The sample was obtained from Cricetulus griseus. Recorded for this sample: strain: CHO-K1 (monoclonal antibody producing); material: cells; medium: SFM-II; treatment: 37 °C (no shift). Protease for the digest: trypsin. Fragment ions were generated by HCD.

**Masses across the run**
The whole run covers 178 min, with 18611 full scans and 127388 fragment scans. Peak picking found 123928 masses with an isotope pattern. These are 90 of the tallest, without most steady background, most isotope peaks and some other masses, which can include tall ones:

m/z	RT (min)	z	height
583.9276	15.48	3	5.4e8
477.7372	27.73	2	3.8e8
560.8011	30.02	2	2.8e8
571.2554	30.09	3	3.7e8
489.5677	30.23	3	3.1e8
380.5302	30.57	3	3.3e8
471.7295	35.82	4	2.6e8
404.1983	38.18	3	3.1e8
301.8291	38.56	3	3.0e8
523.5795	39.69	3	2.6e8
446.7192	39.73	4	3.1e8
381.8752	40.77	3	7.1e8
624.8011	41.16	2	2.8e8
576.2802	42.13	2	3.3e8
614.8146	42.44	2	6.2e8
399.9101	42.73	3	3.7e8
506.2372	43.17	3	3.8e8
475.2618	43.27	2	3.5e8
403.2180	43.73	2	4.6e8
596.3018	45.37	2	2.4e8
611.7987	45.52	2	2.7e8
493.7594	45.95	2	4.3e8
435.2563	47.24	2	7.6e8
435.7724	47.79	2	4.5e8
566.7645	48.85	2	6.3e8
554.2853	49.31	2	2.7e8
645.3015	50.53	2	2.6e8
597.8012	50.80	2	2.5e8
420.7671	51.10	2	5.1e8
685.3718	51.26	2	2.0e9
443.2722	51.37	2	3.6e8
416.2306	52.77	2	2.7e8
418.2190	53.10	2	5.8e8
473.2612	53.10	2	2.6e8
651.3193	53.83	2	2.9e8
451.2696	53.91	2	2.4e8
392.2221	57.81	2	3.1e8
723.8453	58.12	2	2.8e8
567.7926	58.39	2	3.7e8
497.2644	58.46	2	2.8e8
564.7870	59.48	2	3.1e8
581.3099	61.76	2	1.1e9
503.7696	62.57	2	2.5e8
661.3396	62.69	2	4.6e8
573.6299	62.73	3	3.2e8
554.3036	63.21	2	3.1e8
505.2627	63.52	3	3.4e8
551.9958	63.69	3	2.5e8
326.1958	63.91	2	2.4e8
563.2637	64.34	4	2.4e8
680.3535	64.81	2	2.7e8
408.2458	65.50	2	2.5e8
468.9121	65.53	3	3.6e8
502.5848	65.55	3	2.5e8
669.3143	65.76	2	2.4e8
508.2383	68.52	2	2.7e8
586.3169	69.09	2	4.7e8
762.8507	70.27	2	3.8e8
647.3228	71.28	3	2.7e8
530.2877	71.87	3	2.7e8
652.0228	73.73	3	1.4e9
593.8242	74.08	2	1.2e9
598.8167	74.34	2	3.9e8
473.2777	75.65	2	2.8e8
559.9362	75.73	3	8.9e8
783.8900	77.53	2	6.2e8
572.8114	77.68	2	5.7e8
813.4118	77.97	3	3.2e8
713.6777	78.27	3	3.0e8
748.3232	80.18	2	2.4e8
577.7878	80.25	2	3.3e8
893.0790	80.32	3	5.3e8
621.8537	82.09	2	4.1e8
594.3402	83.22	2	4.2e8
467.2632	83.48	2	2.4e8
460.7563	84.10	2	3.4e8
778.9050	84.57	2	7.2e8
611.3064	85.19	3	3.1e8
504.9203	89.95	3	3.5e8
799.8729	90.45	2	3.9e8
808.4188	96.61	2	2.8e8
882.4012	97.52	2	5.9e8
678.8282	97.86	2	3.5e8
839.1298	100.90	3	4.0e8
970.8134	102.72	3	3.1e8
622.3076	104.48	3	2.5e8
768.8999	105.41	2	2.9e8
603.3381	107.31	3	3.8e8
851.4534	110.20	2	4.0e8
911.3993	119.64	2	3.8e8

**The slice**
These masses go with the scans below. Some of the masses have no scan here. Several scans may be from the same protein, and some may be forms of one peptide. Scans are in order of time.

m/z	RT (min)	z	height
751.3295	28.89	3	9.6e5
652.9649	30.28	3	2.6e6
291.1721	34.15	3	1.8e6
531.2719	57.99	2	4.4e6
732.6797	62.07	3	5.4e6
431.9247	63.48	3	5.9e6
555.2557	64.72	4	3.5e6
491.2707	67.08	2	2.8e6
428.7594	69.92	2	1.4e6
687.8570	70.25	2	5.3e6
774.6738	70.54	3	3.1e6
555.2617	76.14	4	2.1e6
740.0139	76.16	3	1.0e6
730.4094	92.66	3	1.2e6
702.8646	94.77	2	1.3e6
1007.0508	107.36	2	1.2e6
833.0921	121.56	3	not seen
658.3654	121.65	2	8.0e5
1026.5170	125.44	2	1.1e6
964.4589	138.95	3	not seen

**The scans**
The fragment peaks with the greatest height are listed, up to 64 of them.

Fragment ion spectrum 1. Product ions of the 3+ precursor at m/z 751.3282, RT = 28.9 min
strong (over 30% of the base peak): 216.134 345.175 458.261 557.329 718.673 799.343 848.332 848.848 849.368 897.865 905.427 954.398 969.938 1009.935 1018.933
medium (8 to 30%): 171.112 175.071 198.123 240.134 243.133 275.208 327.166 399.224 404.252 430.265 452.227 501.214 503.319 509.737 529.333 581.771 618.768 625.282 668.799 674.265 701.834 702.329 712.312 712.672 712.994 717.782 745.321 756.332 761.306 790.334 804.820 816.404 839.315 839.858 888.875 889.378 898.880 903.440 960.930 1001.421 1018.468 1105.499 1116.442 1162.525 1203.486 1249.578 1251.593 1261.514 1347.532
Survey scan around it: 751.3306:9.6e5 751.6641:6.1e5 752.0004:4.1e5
Peak annotations: 175.07 is int(SS), 198.12 is b2-H2O, 216.13 is b2, 243.13 is int(EL), 275.21 is y2, 327.17 is b3-H2O, 345.18 is b3, 404.25 is y3, 430.27 is a4, 452.23 is y8-H3PO4^2+, 458.26 is b4, 501.21 is y8^2+, 503.32 is y4, 509.74 is y9-H3PO4^2+, 529.33 is a5, 557.33 is b5, 581.77 is y11-H3PO4^2+, 625.28 is y12-H3PO4^2+, 668.80 is y13-H3PO4^2+, 674.27 is y12^2+, 712.31 is y14-H3PO4^2+, 717.78 is y13^2+, 718.67 is precursor-H3PO4^3+, 745.32 is precursor-H2O^3+, 761.31 is y14^2+, 799.34 is y16-H3PO4^2+, 804.82 is y15^2+, 816.40 is y7-H3PO4, 839.32 is y16-H2O^2+, 848.33 is y16^2+, 888.88 is y17-H2O^2+, 889.38 is y17-H2O^2+ iso1, 897.87 is y17^2+, 903.44 is y8-H3PO4, 905.43 is y18-H3PO4^2+, 954.40 is y18^2+, 969.94 is y19-H3PO4^2+, 1001.42 is y8, 1009.94 is y19-H2O^2+, 1018.47 is y9-H3PO4, 1018.93 is y19^2+, 1105.50 is y10-H3PO4, 1116.44 is y9, 1162.53 is y11-H3PO4, 1203.49 is y10, 1249.58 is y12-H3PO4, 1251.59 is b13, 1347.53 is y12
Rank 1: SKELVSSSSSGSDSDS[+79.9663]EVEKK, favoured; or SKELVSSSSSGSDS[+79.9663]DSEVEKK, outside chance
From: Activated RNA polymerase II transcriptional coactivator p15 (Sub1, A0A8C2LFM7)

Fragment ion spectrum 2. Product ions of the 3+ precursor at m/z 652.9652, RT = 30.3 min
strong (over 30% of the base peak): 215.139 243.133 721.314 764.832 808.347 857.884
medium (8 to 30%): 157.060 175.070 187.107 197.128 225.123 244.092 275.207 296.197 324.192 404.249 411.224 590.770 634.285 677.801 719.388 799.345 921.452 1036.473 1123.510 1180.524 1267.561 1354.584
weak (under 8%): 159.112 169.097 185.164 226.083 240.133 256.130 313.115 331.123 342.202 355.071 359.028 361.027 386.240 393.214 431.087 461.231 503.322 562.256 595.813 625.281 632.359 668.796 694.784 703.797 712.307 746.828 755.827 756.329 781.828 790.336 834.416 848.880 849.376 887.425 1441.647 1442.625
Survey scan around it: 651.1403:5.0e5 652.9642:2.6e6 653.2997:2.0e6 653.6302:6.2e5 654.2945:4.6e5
Peak annotations: 157.06 is int(SS-H2O), 159.11 is int(VS-CO), 169.10 is int(VS-H2O), 175.07 is int(SS), 187.11 is int(VS), 215.14 is a2, 225.12 is b2-H2O, 243.13 is b2, 275.21 is y2, 324.19 is b3-H2O, 342.20 is b3, 386.24 is y3-H2O, 404.25 is y3, 411.22 is b4-H2O, 461.23 is y8^2+, 503.32 is y4, 562.26 is y10^2+, 590.77 is y11^2+, 625.28 is y12-H2O^2+, 632.36 is y5, 634.29 is y12^2+, 668.80 is y13-H2O^2+, 677.80 is y13^2+, 712.31 is y14-H2O^2+, 719.39 is y6, 721.31 is y14^2+, 755.83 is y15-H2O^2+, 756.33 is y15-NH3^2+, 764.83 is y15^2+, 799.35 is y16-H2O^2+, 808.35 is y16^2+, 834.42 is y7, 848.88 is y17-H2O^2+, 849.38 is y17-NH3^2+, 857.88 is y17^2+, 921.45 is y8, 1036.47 is y9, 1123.51 is y10, 1180.52 is y11, 1267.56 is y12, 1354.58 is y13
Rank 1: ELVSSSSSGSDSDSEVEKK, secure
From: Activated RNA polymerase II transcriptional coactivator p15 (Sub1, A0A8C2LFM7)

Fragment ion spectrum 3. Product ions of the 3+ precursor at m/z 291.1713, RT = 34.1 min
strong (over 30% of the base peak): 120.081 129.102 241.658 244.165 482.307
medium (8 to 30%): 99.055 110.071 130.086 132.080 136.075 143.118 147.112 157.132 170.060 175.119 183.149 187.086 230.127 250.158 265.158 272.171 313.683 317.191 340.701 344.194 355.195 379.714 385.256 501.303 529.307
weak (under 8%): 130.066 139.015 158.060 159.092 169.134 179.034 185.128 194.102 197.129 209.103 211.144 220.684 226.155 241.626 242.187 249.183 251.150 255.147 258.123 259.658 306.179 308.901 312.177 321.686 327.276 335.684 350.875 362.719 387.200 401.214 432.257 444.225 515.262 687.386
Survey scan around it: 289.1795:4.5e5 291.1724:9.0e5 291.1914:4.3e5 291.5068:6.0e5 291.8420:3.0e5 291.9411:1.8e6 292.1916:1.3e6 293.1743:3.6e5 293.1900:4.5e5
Peak annotations: 129.10 is y1-H2O, 130.09 is y1-NH3, 147.11 is y1, 157.13 is a2, 159.09 is imm(W), 185.13 is b2, 226.16 is y2-H2O, 244.17 is y2, 250.16 is b4^2+, 251.15 is y4^2+, 335.68 is y5-NH3^2+, 344.19 is y5^2+, 355.20 is y3-H2O, 379.71 is y6^2+, 444.23 is int(WKE), 501.30 is y4, 515.26 is int(AWKE), 687.39 is y5
Rank 1: LAWKEPK, secure
From: Chondroitin sulfate proteoglycan 4 (Cspg4, A0A9J7JMH9)

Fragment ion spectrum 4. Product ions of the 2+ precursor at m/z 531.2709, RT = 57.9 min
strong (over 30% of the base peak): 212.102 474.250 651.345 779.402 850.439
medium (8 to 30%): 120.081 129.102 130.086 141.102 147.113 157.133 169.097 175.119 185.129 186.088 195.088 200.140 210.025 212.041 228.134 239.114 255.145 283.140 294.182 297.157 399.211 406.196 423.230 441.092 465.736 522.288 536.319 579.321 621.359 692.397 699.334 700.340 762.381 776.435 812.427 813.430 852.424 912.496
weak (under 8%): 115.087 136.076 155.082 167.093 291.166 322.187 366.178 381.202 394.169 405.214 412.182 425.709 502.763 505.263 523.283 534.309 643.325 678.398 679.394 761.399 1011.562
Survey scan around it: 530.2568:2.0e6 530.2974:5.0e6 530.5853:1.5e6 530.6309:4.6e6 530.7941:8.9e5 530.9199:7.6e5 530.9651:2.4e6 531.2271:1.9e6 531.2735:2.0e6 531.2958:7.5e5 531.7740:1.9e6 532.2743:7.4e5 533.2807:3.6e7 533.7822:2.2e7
Peak annotations: 120.08 is imm(F), 141.10 is int(PA-CO), 155.08 is int(GP), 169.10 is int(PA), 175.12 is y1, 212.10 is b3, 255.15 is a4, 283.14 is b4, 297.16 is int(PAQ), 322.19 is y2, 381.20 is y6-H2O^2+, 394.17 is b5-NH3, 412.18 is int(PAQD), 423.23 is y3, 465.74 is y8-NH3^2+, 474.25 is y8^2+, 502.76 is y9^2+, 536.32 is y4, 651.35 is y5, 761.40 is y6-H2O, 762.38 is y6-NH3, 779.40 is y6, 850.44 is y7
Rank 1: GGPAQDLTFR, secure
From: Chondroitin sulfate proteoglycan 4 (Cspg4, A0A9J7JMH9)

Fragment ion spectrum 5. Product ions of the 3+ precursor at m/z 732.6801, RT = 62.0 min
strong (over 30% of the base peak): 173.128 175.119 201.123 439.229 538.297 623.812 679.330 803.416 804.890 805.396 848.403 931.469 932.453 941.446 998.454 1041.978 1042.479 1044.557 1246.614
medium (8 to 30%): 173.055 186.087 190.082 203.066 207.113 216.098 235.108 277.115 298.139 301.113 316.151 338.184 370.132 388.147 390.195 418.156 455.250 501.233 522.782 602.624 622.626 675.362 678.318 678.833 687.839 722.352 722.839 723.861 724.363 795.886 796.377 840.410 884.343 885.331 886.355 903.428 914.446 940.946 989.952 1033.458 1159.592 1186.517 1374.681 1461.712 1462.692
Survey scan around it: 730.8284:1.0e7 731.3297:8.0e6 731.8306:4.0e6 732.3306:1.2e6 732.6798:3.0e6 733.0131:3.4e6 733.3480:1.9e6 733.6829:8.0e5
Peak annotations: 173.06 is int(DG), 173.13 is a2, 175.12 is y1, 186.09 is int(GQ), 201.12 is b2, 203.07 is int(SD), 207.11 is int(SF-CO), 216.10 is int(QS), 235.11 is int(SF), 298.14 is b3-H2O, 301.11 is int(DGQ), 316.15 is b3, 338.18 is y2, 388.15 is int(SDGQ), 418.16 is int(SQSD), 439.23 is y3, 501.23 is b5, 522.78 is y9^2+, 538.30 is y4, 623.81 is y11^2+, 675.36 is y5, 678.83 is y12-H2O^2+, 679.33 is y12-NH3^2+, 687.84 is y12^2+, 722.35 is y13-H2O^2+, 722.84 is y13-NH3^2+, 795.89 is y14-H2O^2+, 796.38 is y14-NH3^2+, 803.42 is y7, 804.89 is y14^2+, 805.40 is y14^2+ iso1, 848.40 is y15^2+, 903.43 is y16-H2O^2+, 914.45 is y8-NH3, 931.47 is y8, 940.95 is y17^2+, 941.45 is y17^2+ iso1, 989.95 is y18-NH3^2+, 998.45 is y18^2+, 1033.46 is y19-NH3^2+, 1041.98 is y19^2+, 1042.48 is y19^2+ iso1, 1044.56 is y9, 1159.59 is y10, 1246.61 is y11, 1374.68 is y12, 1461.71 is y13
Rank 1: LSDGQSFSQSDLQAGHVTYR, secure
From: Chondroitin sulfate proteoglycan 4 (Cspg4, A0A9J7JMH9)

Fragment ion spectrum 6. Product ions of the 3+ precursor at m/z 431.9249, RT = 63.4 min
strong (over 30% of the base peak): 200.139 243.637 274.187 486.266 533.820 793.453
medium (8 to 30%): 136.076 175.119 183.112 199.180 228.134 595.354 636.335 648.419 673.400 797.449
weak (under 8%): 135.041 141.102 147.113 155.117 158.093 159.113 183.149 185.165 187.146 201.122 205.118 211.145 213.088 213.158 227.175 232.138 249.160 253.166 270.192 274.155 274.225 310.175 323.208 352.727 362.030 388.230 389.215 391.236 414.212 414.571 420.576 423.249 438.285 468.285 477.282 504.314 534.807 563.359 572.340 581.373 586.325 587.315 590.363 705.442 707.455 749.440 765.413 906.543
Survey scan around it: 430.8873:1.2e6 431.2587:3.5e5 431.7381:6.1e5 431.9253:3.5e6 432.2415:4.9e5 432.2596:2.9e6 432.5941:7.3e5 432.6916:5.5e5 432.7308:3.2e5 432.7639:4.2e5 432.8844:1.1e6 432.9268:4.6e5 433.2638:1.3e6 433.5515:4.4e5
Peak annotations: 158.09 is y1-NH3, 175.12 is y1, 183.15 is int(PL-CO), 199.18 is int(LL-CO), 200.14 is a2, 211.15 is int(PL), 213.09 is int(PD), 227.18 is int(LL), 228.13 is b2, 243.64 is y4^2+, 249.16 is b4^2+, 270.19 is int(LR), 274.19 is y2, 323.21 is b3-H2O, 389.22 is y3, 477.28 is y8^2+, 486.27 is y4, 533.82 is y9^2+, 587.32 is y5, 590.36 is y10^2+, 707.46 is b6, 797.45 is y7
Rank 1: NLLRPLTPDVR, secure
From: Chondroitin sulfate proteoglycan 4 (Cspg4, A0A9J7JMH9)

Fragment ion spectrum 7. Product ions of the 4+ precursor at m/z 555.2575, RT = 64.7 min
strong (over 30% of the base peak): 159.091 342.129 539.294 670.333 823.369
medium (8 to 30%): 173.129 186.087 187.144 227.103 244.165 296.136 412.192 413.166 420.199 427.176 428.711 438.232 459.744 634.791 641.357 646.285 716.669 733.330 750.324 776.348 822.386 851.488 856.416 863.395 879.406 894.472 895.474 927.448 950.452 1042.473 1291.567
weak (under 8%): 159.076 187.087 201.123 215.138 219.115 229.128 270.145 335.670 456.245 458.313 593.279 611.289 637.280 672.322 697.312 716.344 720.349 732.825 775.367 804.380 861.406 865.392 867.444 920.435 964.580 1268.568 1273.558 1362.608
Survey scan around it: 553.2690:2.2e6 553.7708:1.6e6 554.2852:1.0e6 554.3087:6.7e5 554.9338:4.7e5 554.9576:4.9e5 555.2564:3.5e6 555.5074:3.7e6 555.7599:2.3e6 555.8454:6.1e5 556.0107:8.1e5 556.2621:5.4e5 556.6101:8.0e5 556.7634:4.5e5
Peak annotations: 159.08 is int(GT), 159.09 is imm(W), 186.09 is b3, 227.10 is int(PE), 244.17 is y2, 270.15 is int(ATP), 296.14 is int(GTH), 335.67 is y6^2+, 342.13 is int(PED), 413.17 is int(APED), 420.20 is y7-NH3^2+, 427.18 is int(MGTH), 428.71 is y7^2+, 539.29 is y5, 593.28 is int(PHTWA), 634.79 is y11^2+, 637.28 is b13-H2O^2+, 646.29 is b13^2+, 670.33 is y6, 697.31 is y19^3+, 856.42 is y7, 861.41 is b9-H2O, 879.41 is b9, 927.45 is y8, 950.45 is b10, 1042.47 is y9, 1268.57 is y11, 1273.56 is b13-H2O, 1291.57 is b13, 1362.61 is b14
Rank 1: AGGATPHTWAPEDAWMGTHPK, secure
From: tRNA-splicing endonuclease subunit SEN15 (LOC113835578, A0A3L7HQM1)

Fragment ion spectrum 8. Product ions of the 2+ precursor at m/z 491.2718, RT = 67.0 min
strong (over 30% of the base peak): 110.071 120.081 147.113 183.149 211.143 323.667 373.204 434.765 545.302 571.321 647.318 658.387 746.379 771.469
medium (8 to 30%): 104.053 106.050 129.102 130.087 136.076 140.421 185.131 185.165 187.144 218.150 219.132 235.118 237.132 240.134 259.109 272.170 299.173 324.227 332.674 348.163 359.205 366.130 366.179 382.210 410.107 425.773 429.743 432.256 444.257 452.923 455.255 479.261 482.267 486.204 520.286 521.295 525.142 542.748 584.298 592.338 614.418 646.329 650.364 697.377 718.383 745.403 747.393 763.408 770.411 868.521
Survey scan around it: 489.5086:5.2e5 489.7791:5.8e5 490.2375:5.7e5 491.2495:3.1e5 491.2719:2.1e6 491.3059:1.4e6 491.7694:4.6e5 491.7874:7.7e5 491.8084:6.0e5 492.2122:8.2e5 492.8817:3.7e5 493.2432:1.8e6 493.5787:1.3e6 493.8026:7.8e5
Peak annotations: 106.05 is y1, 110.07 is imm(H), 219.13 is y2, 323.67 is b6-H2O^2+, 332.67 is b6^2+, 373.20 is b7-H2O^2+, 382.21 is b7^2+, 429.74 is b8-H2O^2+, 455.26 is y4, 479.26 is int(VLEH), 482.27 is precursor-H2O^2+, 584.30 is y5, 646.33 is b6-H2O, 647.32 is b6-NH3, 697.38 is y6, 745.40 is b7-H2O, 746.38 is b7-NH3, 763.41 is b7
Rank 1: QGVLEHVLS, secure
From: DNA replication complex GINS protein PSF1 (Gins1, A0A8C2LWP0)

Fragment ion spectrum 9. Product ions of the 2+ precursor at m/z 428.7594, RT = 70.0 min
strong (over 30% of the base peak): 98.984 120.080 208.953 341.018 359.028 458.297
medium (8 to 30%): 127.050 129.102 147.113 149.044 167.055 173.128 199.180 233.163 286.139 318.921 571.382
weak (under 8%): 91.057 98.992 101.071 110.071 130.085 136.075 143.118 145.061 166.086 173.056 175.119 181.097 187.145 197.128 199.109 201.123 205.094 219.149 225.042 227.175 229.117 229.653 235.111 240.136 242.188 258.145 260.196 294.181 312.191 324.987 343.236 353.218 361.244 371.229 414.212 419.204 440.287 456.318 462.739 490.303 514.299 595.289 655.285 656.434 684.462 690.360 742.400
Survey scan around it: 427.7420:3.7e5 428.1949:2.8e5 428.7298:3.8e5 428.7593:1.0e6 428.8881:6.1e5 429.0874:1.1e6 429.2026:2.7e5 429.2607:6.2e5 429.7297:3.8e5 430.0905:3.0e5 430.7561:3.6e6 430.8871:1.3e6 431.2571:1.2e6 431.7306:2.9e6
Peak annotations: 129.10 is y1-H2O, 130.09 is y1-NH3, 145.06 is a2, 147.11 is y1, 173.06 is b2, 229.65 is y4^2+, 242.19 is y2-H2O, 258.15 is a3, 260.20 is y2, 286.14 is b3, 343.24 is y3-H2O, 361.24 is y3, 440.29 is y4-H2O, 458.30 is y4, 571.38 is y5, 684.46 is y6
Rank 1: GDLIPTIK, secure
From: DNA replication complex GINS protein PSF1 (Gins1, A0A8C2LWP0)

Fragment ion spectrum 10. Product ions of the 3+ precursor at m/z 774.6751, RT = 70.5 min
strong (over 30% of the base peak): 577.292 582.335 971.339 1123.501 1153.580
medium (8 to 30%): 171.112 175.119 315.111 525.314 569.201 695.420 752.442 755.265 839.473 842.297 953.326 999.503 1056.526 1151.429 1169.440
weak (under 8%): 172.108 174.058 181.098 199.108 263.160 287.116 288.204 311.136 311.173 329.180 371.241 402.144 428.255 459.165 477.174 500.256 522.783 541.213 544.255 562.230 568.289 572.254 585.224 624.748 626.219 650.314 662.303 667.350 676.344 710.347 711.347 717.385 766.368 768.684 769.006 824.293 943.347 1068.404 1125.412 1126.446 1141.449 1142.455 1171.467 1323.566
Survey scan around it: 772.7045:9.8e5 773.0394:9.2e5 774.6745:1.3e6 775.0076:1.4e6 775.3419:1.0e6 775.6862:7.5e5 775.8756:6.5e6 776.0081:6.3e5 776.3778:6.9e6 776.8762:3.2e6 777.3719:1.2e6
Peak annotations: 171.11 is int(GL), 174.06 is b1, 175.12 is y1, 181.10 is int(PT-H2O), 199.11 is int(PT), 263.16 is y5^2+, 315.11 is int(PGC[+57.0215]), 371.24 is y3, 402.14 is int(PGC[+57.0215]S), 459.17 is int(PGC[+57.0215]SG), 500.26 is y10^2+, 525.31 is y5, 568.29 is y12-H2O^2+, 569.20 is b4, 577.29 is y12^2+, 582.34 is y6, 585.22 is b10^2+, 624.75 is b11-H2O^2+, 626.22 is b5, 676.34 is y14^2+, 695.42 is y7, 752.44 is y8, 755.27 is b6, 769.01 is precursor-NH3^3+, 824.29 is b7-H2O, 839.47 is y9, 842.30 is b7, 943.35 is a8, 953.33 is b8-H2O, 971.34 is b8, 999.50 is y10, 1056.53 is y11, 1141.45 is a10, 1142.46 is a10 iso1, 1151.43 is b10-H2O, 1153.58 is y12, 1169.44 is b10
Rank 1: [+42.0106]-MEEHGESEPTPGC[+57.0215]SGLGPGPVR, secure
From: tRNA-splicing endonuclease subunit SEN15 (LOC113835578, A0A3L7HQM1)

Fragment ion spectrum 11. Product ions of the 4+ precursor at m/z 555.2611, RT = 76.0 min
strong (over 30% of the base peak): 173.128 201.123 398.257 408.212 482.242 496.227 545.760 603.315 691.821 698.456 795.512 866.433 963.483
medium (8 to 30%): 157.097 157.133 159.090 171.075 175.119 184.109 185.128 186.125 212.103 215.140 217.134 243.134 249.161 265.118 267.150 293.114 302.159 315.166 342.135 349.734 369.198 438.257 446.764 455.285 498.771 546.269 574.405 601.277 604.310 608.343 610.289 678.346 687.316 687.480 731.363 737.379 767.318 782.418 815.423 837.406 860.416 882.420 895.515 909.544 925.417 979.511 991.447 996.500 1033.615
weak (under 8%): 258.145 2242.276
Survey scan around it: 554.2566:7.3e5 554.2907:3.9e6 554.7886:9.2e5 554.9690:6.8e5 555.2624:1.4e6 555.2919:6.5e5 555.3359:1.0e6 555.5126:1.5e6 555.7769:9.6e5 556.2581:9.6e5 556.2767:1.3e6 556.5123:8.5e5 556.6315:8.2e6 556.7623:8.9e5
Peak annotations: 173.13 is a2, 175.12 is y1, 201.12 is b2, 302.16 is y5^2+, 315.17 is b3, 369.20 is y3, 496.23 is y8^2+, 545.76 is y9^2+, 601.28 is y10-H2O^2+, 603.32 is y5, 610.29 is y10^2+, 691.82 is y11^2+, 731.36 is y6, 860.42 is y7, 925.42 is b16^2+, 991.45 is y8
Rank 1: SLNSASYLYEVMEQPHHGR, secure
From: Chondroitin sulfate proteoglycan 4 (Cspg4, A0A9J7JMH9)

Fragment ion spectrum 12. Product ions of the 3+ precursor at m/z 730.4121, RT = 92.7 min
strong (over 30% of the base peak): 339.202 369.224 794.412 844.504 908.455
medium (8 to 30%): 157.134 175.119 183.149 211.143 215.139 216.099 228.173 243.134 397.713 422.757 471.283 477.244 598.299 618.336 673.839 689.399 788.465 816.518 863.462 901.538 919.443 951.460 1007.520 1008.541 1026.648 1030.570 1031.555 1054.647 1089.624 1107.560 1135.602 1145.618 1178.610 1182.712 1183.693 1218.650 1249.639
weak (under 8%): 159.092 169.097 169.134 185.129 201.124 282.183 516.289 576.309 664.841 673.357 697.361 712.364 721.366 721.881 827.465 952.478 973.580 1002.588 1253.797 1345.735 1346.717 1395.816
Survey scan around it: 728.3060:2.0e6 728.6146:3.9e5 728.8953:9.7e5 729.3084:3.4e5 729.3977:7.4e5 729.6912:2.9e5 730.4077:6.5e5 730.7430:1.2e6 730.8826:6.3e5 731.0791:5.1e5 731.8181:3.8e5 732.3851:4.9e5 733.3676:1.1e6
Peak annotations: 175.12 is y1, 183.15 is int(LP-CO), 211.14 is int(LP), 339.20 is int(PIQ), 369.22 is y3, 397.71 is y7^2+, 422.76 is b7^2+, 471.28 is b8^2+, 598.30 is y5, 618.34 is b5, 664.84 is y12-NH3^2+, 673.36 is y12^2+, 689.40 is b12-H2O^2+, 697.36 is y6, 794.41 is y7, 827.47 is b7-NH3, 844.50 is b7, 908.46 is y8, 1007.52 is y9, 1008.54 is y18-NH3^2+, 1026.65 is a9, 1054.65 is b9, 1135.60 is y10, 1182.71 is b10, 1345.74 is y12, 1395.82 is b12
Rank 1: RGQIYILPIQVNPVNDPPR, secure
From: Chondroitin sulfate proteoglycan 4 (Cspg4, A0A9J7JMH9)

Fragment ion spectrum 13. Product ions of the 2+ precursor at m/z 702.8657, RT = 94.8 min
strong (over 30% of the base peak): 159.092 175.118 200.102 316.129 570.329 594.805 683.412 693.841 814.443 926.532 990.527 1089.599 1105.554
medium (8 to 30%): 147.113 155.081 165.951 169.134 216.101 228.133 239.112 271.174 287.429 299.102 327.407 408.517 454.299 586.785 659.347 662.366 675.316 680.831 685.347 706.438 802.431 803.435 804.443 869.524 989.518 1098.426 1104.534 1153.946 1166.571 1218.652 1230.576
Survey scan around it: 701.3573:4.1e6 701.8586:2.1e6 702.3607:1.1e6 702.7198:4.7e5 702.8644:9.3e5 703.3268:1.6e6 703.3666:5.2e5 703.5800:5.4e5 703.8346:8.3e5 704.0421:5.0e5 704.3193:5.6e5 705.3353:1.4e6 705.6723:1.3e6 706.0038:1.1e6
Peak annotations: 159.09 is imm(W), 175.12 is y1, 271.17 is y2-NH3, 316.13 is b2, 570.33 is y5, 683.41 is y6, 869.52 is y8, 926.53 is y9, 1089.60 is y10, 1218.65 is y11
Rank 1: WEYGSVLPNALR, secure
From: DNA replication complex GINS protein PSF1 (Gins1, A0A8C2LWP0)

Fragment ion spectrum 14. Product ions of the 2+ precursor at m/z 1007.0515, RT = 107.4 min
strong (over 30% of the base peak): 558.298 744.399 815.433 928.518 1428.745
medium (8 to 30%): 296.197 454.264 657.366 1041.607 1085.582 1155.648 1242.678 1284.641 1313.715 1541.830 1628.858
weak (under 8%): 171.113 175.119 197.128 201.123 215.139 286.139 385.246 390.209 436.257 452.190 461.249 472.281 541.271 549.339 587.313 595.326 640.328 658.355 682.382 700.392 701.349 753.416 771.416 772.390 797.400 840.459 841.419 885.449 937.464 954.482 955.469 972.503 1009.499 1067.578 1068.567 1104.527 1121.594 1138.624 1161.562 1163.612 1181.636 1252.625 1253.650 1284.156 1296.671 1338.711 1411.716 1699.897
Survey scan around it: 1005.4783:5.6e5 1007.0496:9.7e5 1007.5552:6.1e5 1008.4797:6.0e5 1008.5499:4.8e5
Peak annotations: 171.11 is int(VA), 175.12 is y1, 197.13 is b2-H2O, 201.12 is int(TV), 215.14 is b2, 296.20 is b3-H2O, 385.25 is b4, 390.21 is y3, 454.26 is b5-H2O, 461.25 is y4, 472.28 is b5, 541.27 is y5-NH3, 558.30 is y5, 657.37 is y6, 682.38 is b7-H2O, 700.39 is b7, 744.40 is y7, 753.42 is b8-H2O, 771.42 is b8, 815.43 is y8, 928.52 is y9, 954.48 is b10-H2O, 955.47 is b10-NH3, 972.50 is b10, 1041.61 is y10, 1067.58 is b11-H2O, 1068.57 is b11-NH3, 1085.58 is b11, 1138.62 is y11-NH3, 1155.65 is y11, 1181.64 is b12-NH3, 1242.68 is y12, 1313.72 is y13, 1338.71 is b14-H2O, 1411.72 is y14-NH3, 1428.75 is y14, 1541.83 is y15, 1628.86 is y16, 1699.90 is y17
Rank 1: ITVASLDASNLLASVPASQR, secure
From: Chondroitin sulfate proteoglycan 4 (Cspg4, A0A9J7JMH9)

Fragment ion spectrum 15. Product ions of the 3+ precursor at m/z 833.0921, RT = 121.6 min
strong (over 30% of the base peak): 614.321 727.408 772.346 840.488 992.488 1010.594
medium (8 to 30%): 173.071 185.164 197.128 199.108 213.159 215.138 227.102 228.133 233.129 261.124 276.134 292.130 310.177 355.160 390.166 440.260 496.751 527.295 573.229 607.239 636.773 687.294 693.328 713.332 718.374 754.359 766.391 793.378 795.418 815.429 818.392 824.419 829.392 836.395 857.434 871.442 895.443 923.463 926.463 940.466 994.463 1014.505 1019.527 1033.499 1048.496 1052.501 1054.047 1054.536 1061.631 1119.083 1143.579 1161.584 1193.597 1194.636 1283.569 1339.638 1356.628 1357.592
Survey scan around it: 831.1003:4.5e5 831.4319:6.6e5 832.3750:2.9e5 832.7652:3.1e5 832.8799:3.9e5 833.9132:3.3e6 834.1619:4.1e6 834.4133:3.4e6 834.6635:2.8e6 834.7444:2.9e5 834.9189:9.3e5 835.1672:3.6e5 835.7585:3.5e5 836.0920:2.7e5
Peak annotations: 233.13 is a2, 261.12 is b2, 390.17 is b3, 440.26 is y4, 527.30 is y5, 614.32 is y6, 636.77 is b10^2+, 687.29 is b11^2+, 727.41 is y7, 772.35 is b13^2+, 840.49 is y8, 923.46 is y17-NH3^2+, 1010.59 is y10, 1054.05 is y19^2+, 1161.58 is b21^2+
Rank 1: YPEPFWEAHDTIGLLLSSPPAR picked at isotope +1, secure
From: Chondroitin sulfate proteoglycan 4 (Cspg4, A0A9J7JMH9)

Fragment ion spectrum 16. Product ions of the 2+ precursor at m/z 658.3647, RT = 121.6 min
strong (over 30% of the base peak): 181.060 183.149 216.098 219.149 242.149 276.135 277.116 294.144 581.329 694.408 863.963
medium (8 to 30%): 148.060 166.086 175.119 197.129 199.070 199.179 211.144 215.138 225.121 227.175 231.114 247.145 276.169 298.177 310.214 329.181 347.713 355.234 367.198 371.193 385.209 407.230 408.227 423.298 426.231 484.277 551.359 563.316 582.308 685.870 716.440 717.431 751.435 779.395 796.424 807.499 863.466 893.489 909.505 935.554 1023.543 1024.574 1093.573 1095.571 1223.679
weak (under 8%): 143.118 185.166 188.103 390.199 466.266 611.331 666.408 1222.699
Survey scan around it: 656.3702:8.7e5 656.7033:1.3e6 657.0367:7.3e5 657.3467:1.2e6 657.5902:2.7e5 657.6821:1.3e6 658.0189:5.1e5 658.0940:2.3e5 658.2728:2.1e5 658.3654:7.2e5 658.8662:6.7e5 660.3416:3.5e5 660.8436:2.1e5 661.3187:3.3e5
Peak annotations: 166.09 is y1, 188.10 is a2, 199.07 is b2-NH3, 216.10 is b2, 276.14 is y2-H2O, 277.12 is y2-NH3, 294.14 is y2, 298.18 is int(PIS), 310.21 is int(PVI), 355.23 is int(ILQ), 371.19 is int(SSPV), 385.21 is int(PISS), 390.20 is y3-NH3, 407.23 is y3, 408.23 is b4-H2O, 423.30 is int(PVIL), 426.23 is b4, 551.36 is int(PVILQ), 581.33 is int(PISSPV), 716.44 is y6, 779.40 is b8-NH3, 796.42 is b8, 909.51 is b9
Rank 1: SQPISSPVILQF, secure
From: Multiple inositol polyphosphate phosphatase 1 (H671_3g11297, A0A061I9C8)

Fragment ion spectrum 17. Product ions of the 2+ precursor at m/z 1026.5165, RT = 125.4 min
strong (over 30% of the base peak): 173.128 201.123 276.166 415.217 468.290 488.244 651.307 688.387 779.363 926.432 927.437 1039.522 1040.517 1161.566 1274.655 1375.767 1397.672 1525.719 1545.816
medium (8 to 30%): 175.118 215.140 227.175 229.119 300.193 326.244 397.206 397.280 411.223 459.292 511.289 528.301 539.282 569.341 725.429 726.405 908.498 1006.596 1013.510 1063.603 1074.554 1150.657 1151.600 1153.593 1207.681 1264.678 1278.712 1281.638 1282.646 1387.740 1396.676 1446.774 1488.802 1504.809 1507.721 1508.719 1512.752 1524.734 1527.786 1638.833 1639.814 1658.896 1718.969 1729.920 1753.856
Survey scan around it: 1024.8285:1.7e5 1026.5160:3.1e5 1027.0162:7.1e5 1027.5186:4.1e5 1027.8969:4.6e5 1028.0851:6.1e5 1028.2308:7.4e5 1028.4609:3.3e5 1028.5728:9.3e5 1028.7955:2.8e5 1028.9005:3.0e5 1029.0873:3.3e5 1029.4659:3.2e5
Peak annotations: 173.13 is a2, 175.12 is y1, 201.12 is b2, 276.17 is y2, 300.19 is b3, 397.21 is b4-H2O, 415.22 is b4, 488.24 is y4, 528.30 is b5, 651.31 is y5, 779.36 is y6, 926.43 is y7, 927.44 is y7 iso1, 1013.51 is b9, 1039.52 is y8, 1040.52 is y8 iso1, 1281.64 is y10, 1396.68 is y11, 1524.73 is y12
Rank 1: SLVDLQDELLFQYPDTR, secure
From: Apoptosis antagonizing transcription factor (Aatf, A0A8C2LHT3)

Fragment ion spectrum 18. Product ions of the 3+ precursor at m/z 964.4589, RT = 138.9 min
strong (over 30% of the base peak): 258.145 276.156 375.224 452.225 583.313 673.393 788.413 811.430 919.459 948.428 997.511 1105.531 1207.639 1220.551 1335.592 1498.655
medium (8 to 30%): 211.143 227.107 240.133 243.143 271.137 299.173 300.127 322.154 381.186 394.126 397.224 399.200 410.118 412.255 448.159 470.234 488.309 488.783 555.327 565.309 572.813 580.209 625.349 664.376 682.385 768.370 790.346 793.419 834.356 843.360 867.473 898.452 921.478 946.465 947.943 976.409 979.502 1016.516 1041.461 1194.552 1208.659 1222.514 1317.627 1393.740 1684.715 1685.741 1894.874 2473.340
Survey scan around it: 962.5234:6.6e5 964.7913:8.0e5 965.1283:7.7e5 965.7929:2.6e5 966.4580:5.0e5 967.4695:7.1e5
Peak annotations: 211.14 is int(PL), 243.14 is a4, 258.15 is y2-H2O, 271.14 is b4, 276.16 is y2, 299.17 is int(GQL), 375.22 is y3, 381.19 is b6-H2O, 394.13 is int(YDD), 397.22 is int(WPL), 399.20 is b6, 452.23 is b7-H2O, 470.23 is b7, 488.31 is y4, 555.33 is a8, 565.31 is b8-H2O, 580.21 is int(WYDD), 583.31 is b8, 664.38 is b9-H2O, 673.39 is y6, 682.39 is b9, 788.41 is y7, 790.35 is int(PLWYDD), 793.42 is b10-H2O, 811.43 is b10, 834.36 is y13-NH3^2+, 919.46 is y8, 947.94 is y15^2+, 979.50 is b11-H2O, 997.51 is b11, 1105.53 is y9, 1207.64 is b13, 1220.55 is y10, 1335.59 is y11, 1393.74 is b14, 1498.66 is y12, 1684.72 is y13, 1894.87 is y15
Rank 1: GGGVGAALVEWPLWYDDWMDGQLVEK, secure
From: Multiple inositol polyphosphate phosphatase 1 (H671_3g11297, A0A061I9C8)

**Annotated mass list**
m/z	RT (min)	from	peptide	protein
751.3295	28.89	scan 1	SKELVSSSSSGSDSDS[+79.9663]EVEKK (site uncertain)	Sub1
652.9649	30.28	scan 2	ELVSSSSSGSDSDSEVEKK	Sub1
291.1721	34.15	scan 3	LAWKEPK	Cspg4
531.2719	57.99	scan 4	GGPAQDLTFR	Cspg4
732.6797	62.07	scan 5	LSDGQSFSQSDLQAGHVTYR	Cspg4
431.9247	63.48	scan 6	NLLRPLTPDVR	Cspg4
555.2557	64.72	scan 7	AGGATPHTWAPEDAWMGTHPK	tRNA-splicing endonuclease subunit SEN15 (A0A3L7HQM1)
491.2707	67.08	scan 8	QGVLEHVLS	Gins1
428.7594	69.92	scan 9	GDLIPTIK	Gins1
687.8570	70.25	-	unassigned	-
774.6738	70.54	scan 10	[+42.0106]-MEEHGESEPTPGC[+57.0215]SGLGPGPVR	tRNA-splicing endonuclease subunit SEN15 (A0A3L7HQM1)
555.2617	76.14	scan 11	SLNSASYLYEVMEQPHHGR	Cspg4
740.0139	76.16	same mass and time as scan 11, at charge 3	SLNSASYLYEVMEQPHHGR	Cspg4
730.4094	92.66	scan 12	RGQIYILPIQVNPVNDPPR	Cspg4
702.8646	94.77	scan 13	WEYGSVLPNALR	Gins1
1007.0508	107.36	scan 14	ITVASLDASNLLASVPASQR	Cspg4
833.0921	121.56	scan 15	YPEPFWEAHDTIGLLLSSPPAR picked at isotope +1	Cspg4
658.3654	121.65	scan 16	SQPISSPVILQF	Multiple inositol polyphosphate phosphatase 1 (A0A061I9C8)
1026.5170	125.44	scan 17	SLVDLQDELLFQYPDTR	Aatf
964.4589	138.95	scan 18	GGGVGAALVEWPLWYDDWMDGQLVEK	Multiple inositol polyphosphate phosphatase 1 (A0A061I9C8)

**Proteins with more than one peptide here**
- Scans 1 and 2: 2 peptides of Activated RNA polymerase II transcriptional coactivator p15 (Sub1, A0A8C2LFM7). These scans cover residues 4-24 of its 127 residues.
- Scans 3, 4, 5, 6, 11, 12, 14 and 15: 8 peptides of Chondroitin sulfate proteoglycan 4 (Cspg4, A0A9J7JMH9). These scans cover residues 179-189, 536-554, 632-641, 842-861, 927-952, 1664-1685 and 1724-1743 of its 2323 residues.
- Scans 7 and 10: 2 peptides of tRNA-splicing endonuclease subunit SEN15 (LOC113835578, A0A3L7HQM1). These scans cover residues 1-43 of its 169 residues.
- Scans 8, 9 and 13: 3 peptides of DNA replication complex GINS protein PSF1 (Gins1, A0A8C2LWP0). These scans cover residues 56-63, 92-103 and 188-196 of its 196 residues.
- Scans 16 and 18: 2 peptides of Multiple inositol polyphosphate phosphatase 1 (H671_3g11297, A0A061I9C8). These scans cover residues 155-180 and 388-399 of its 529 residues.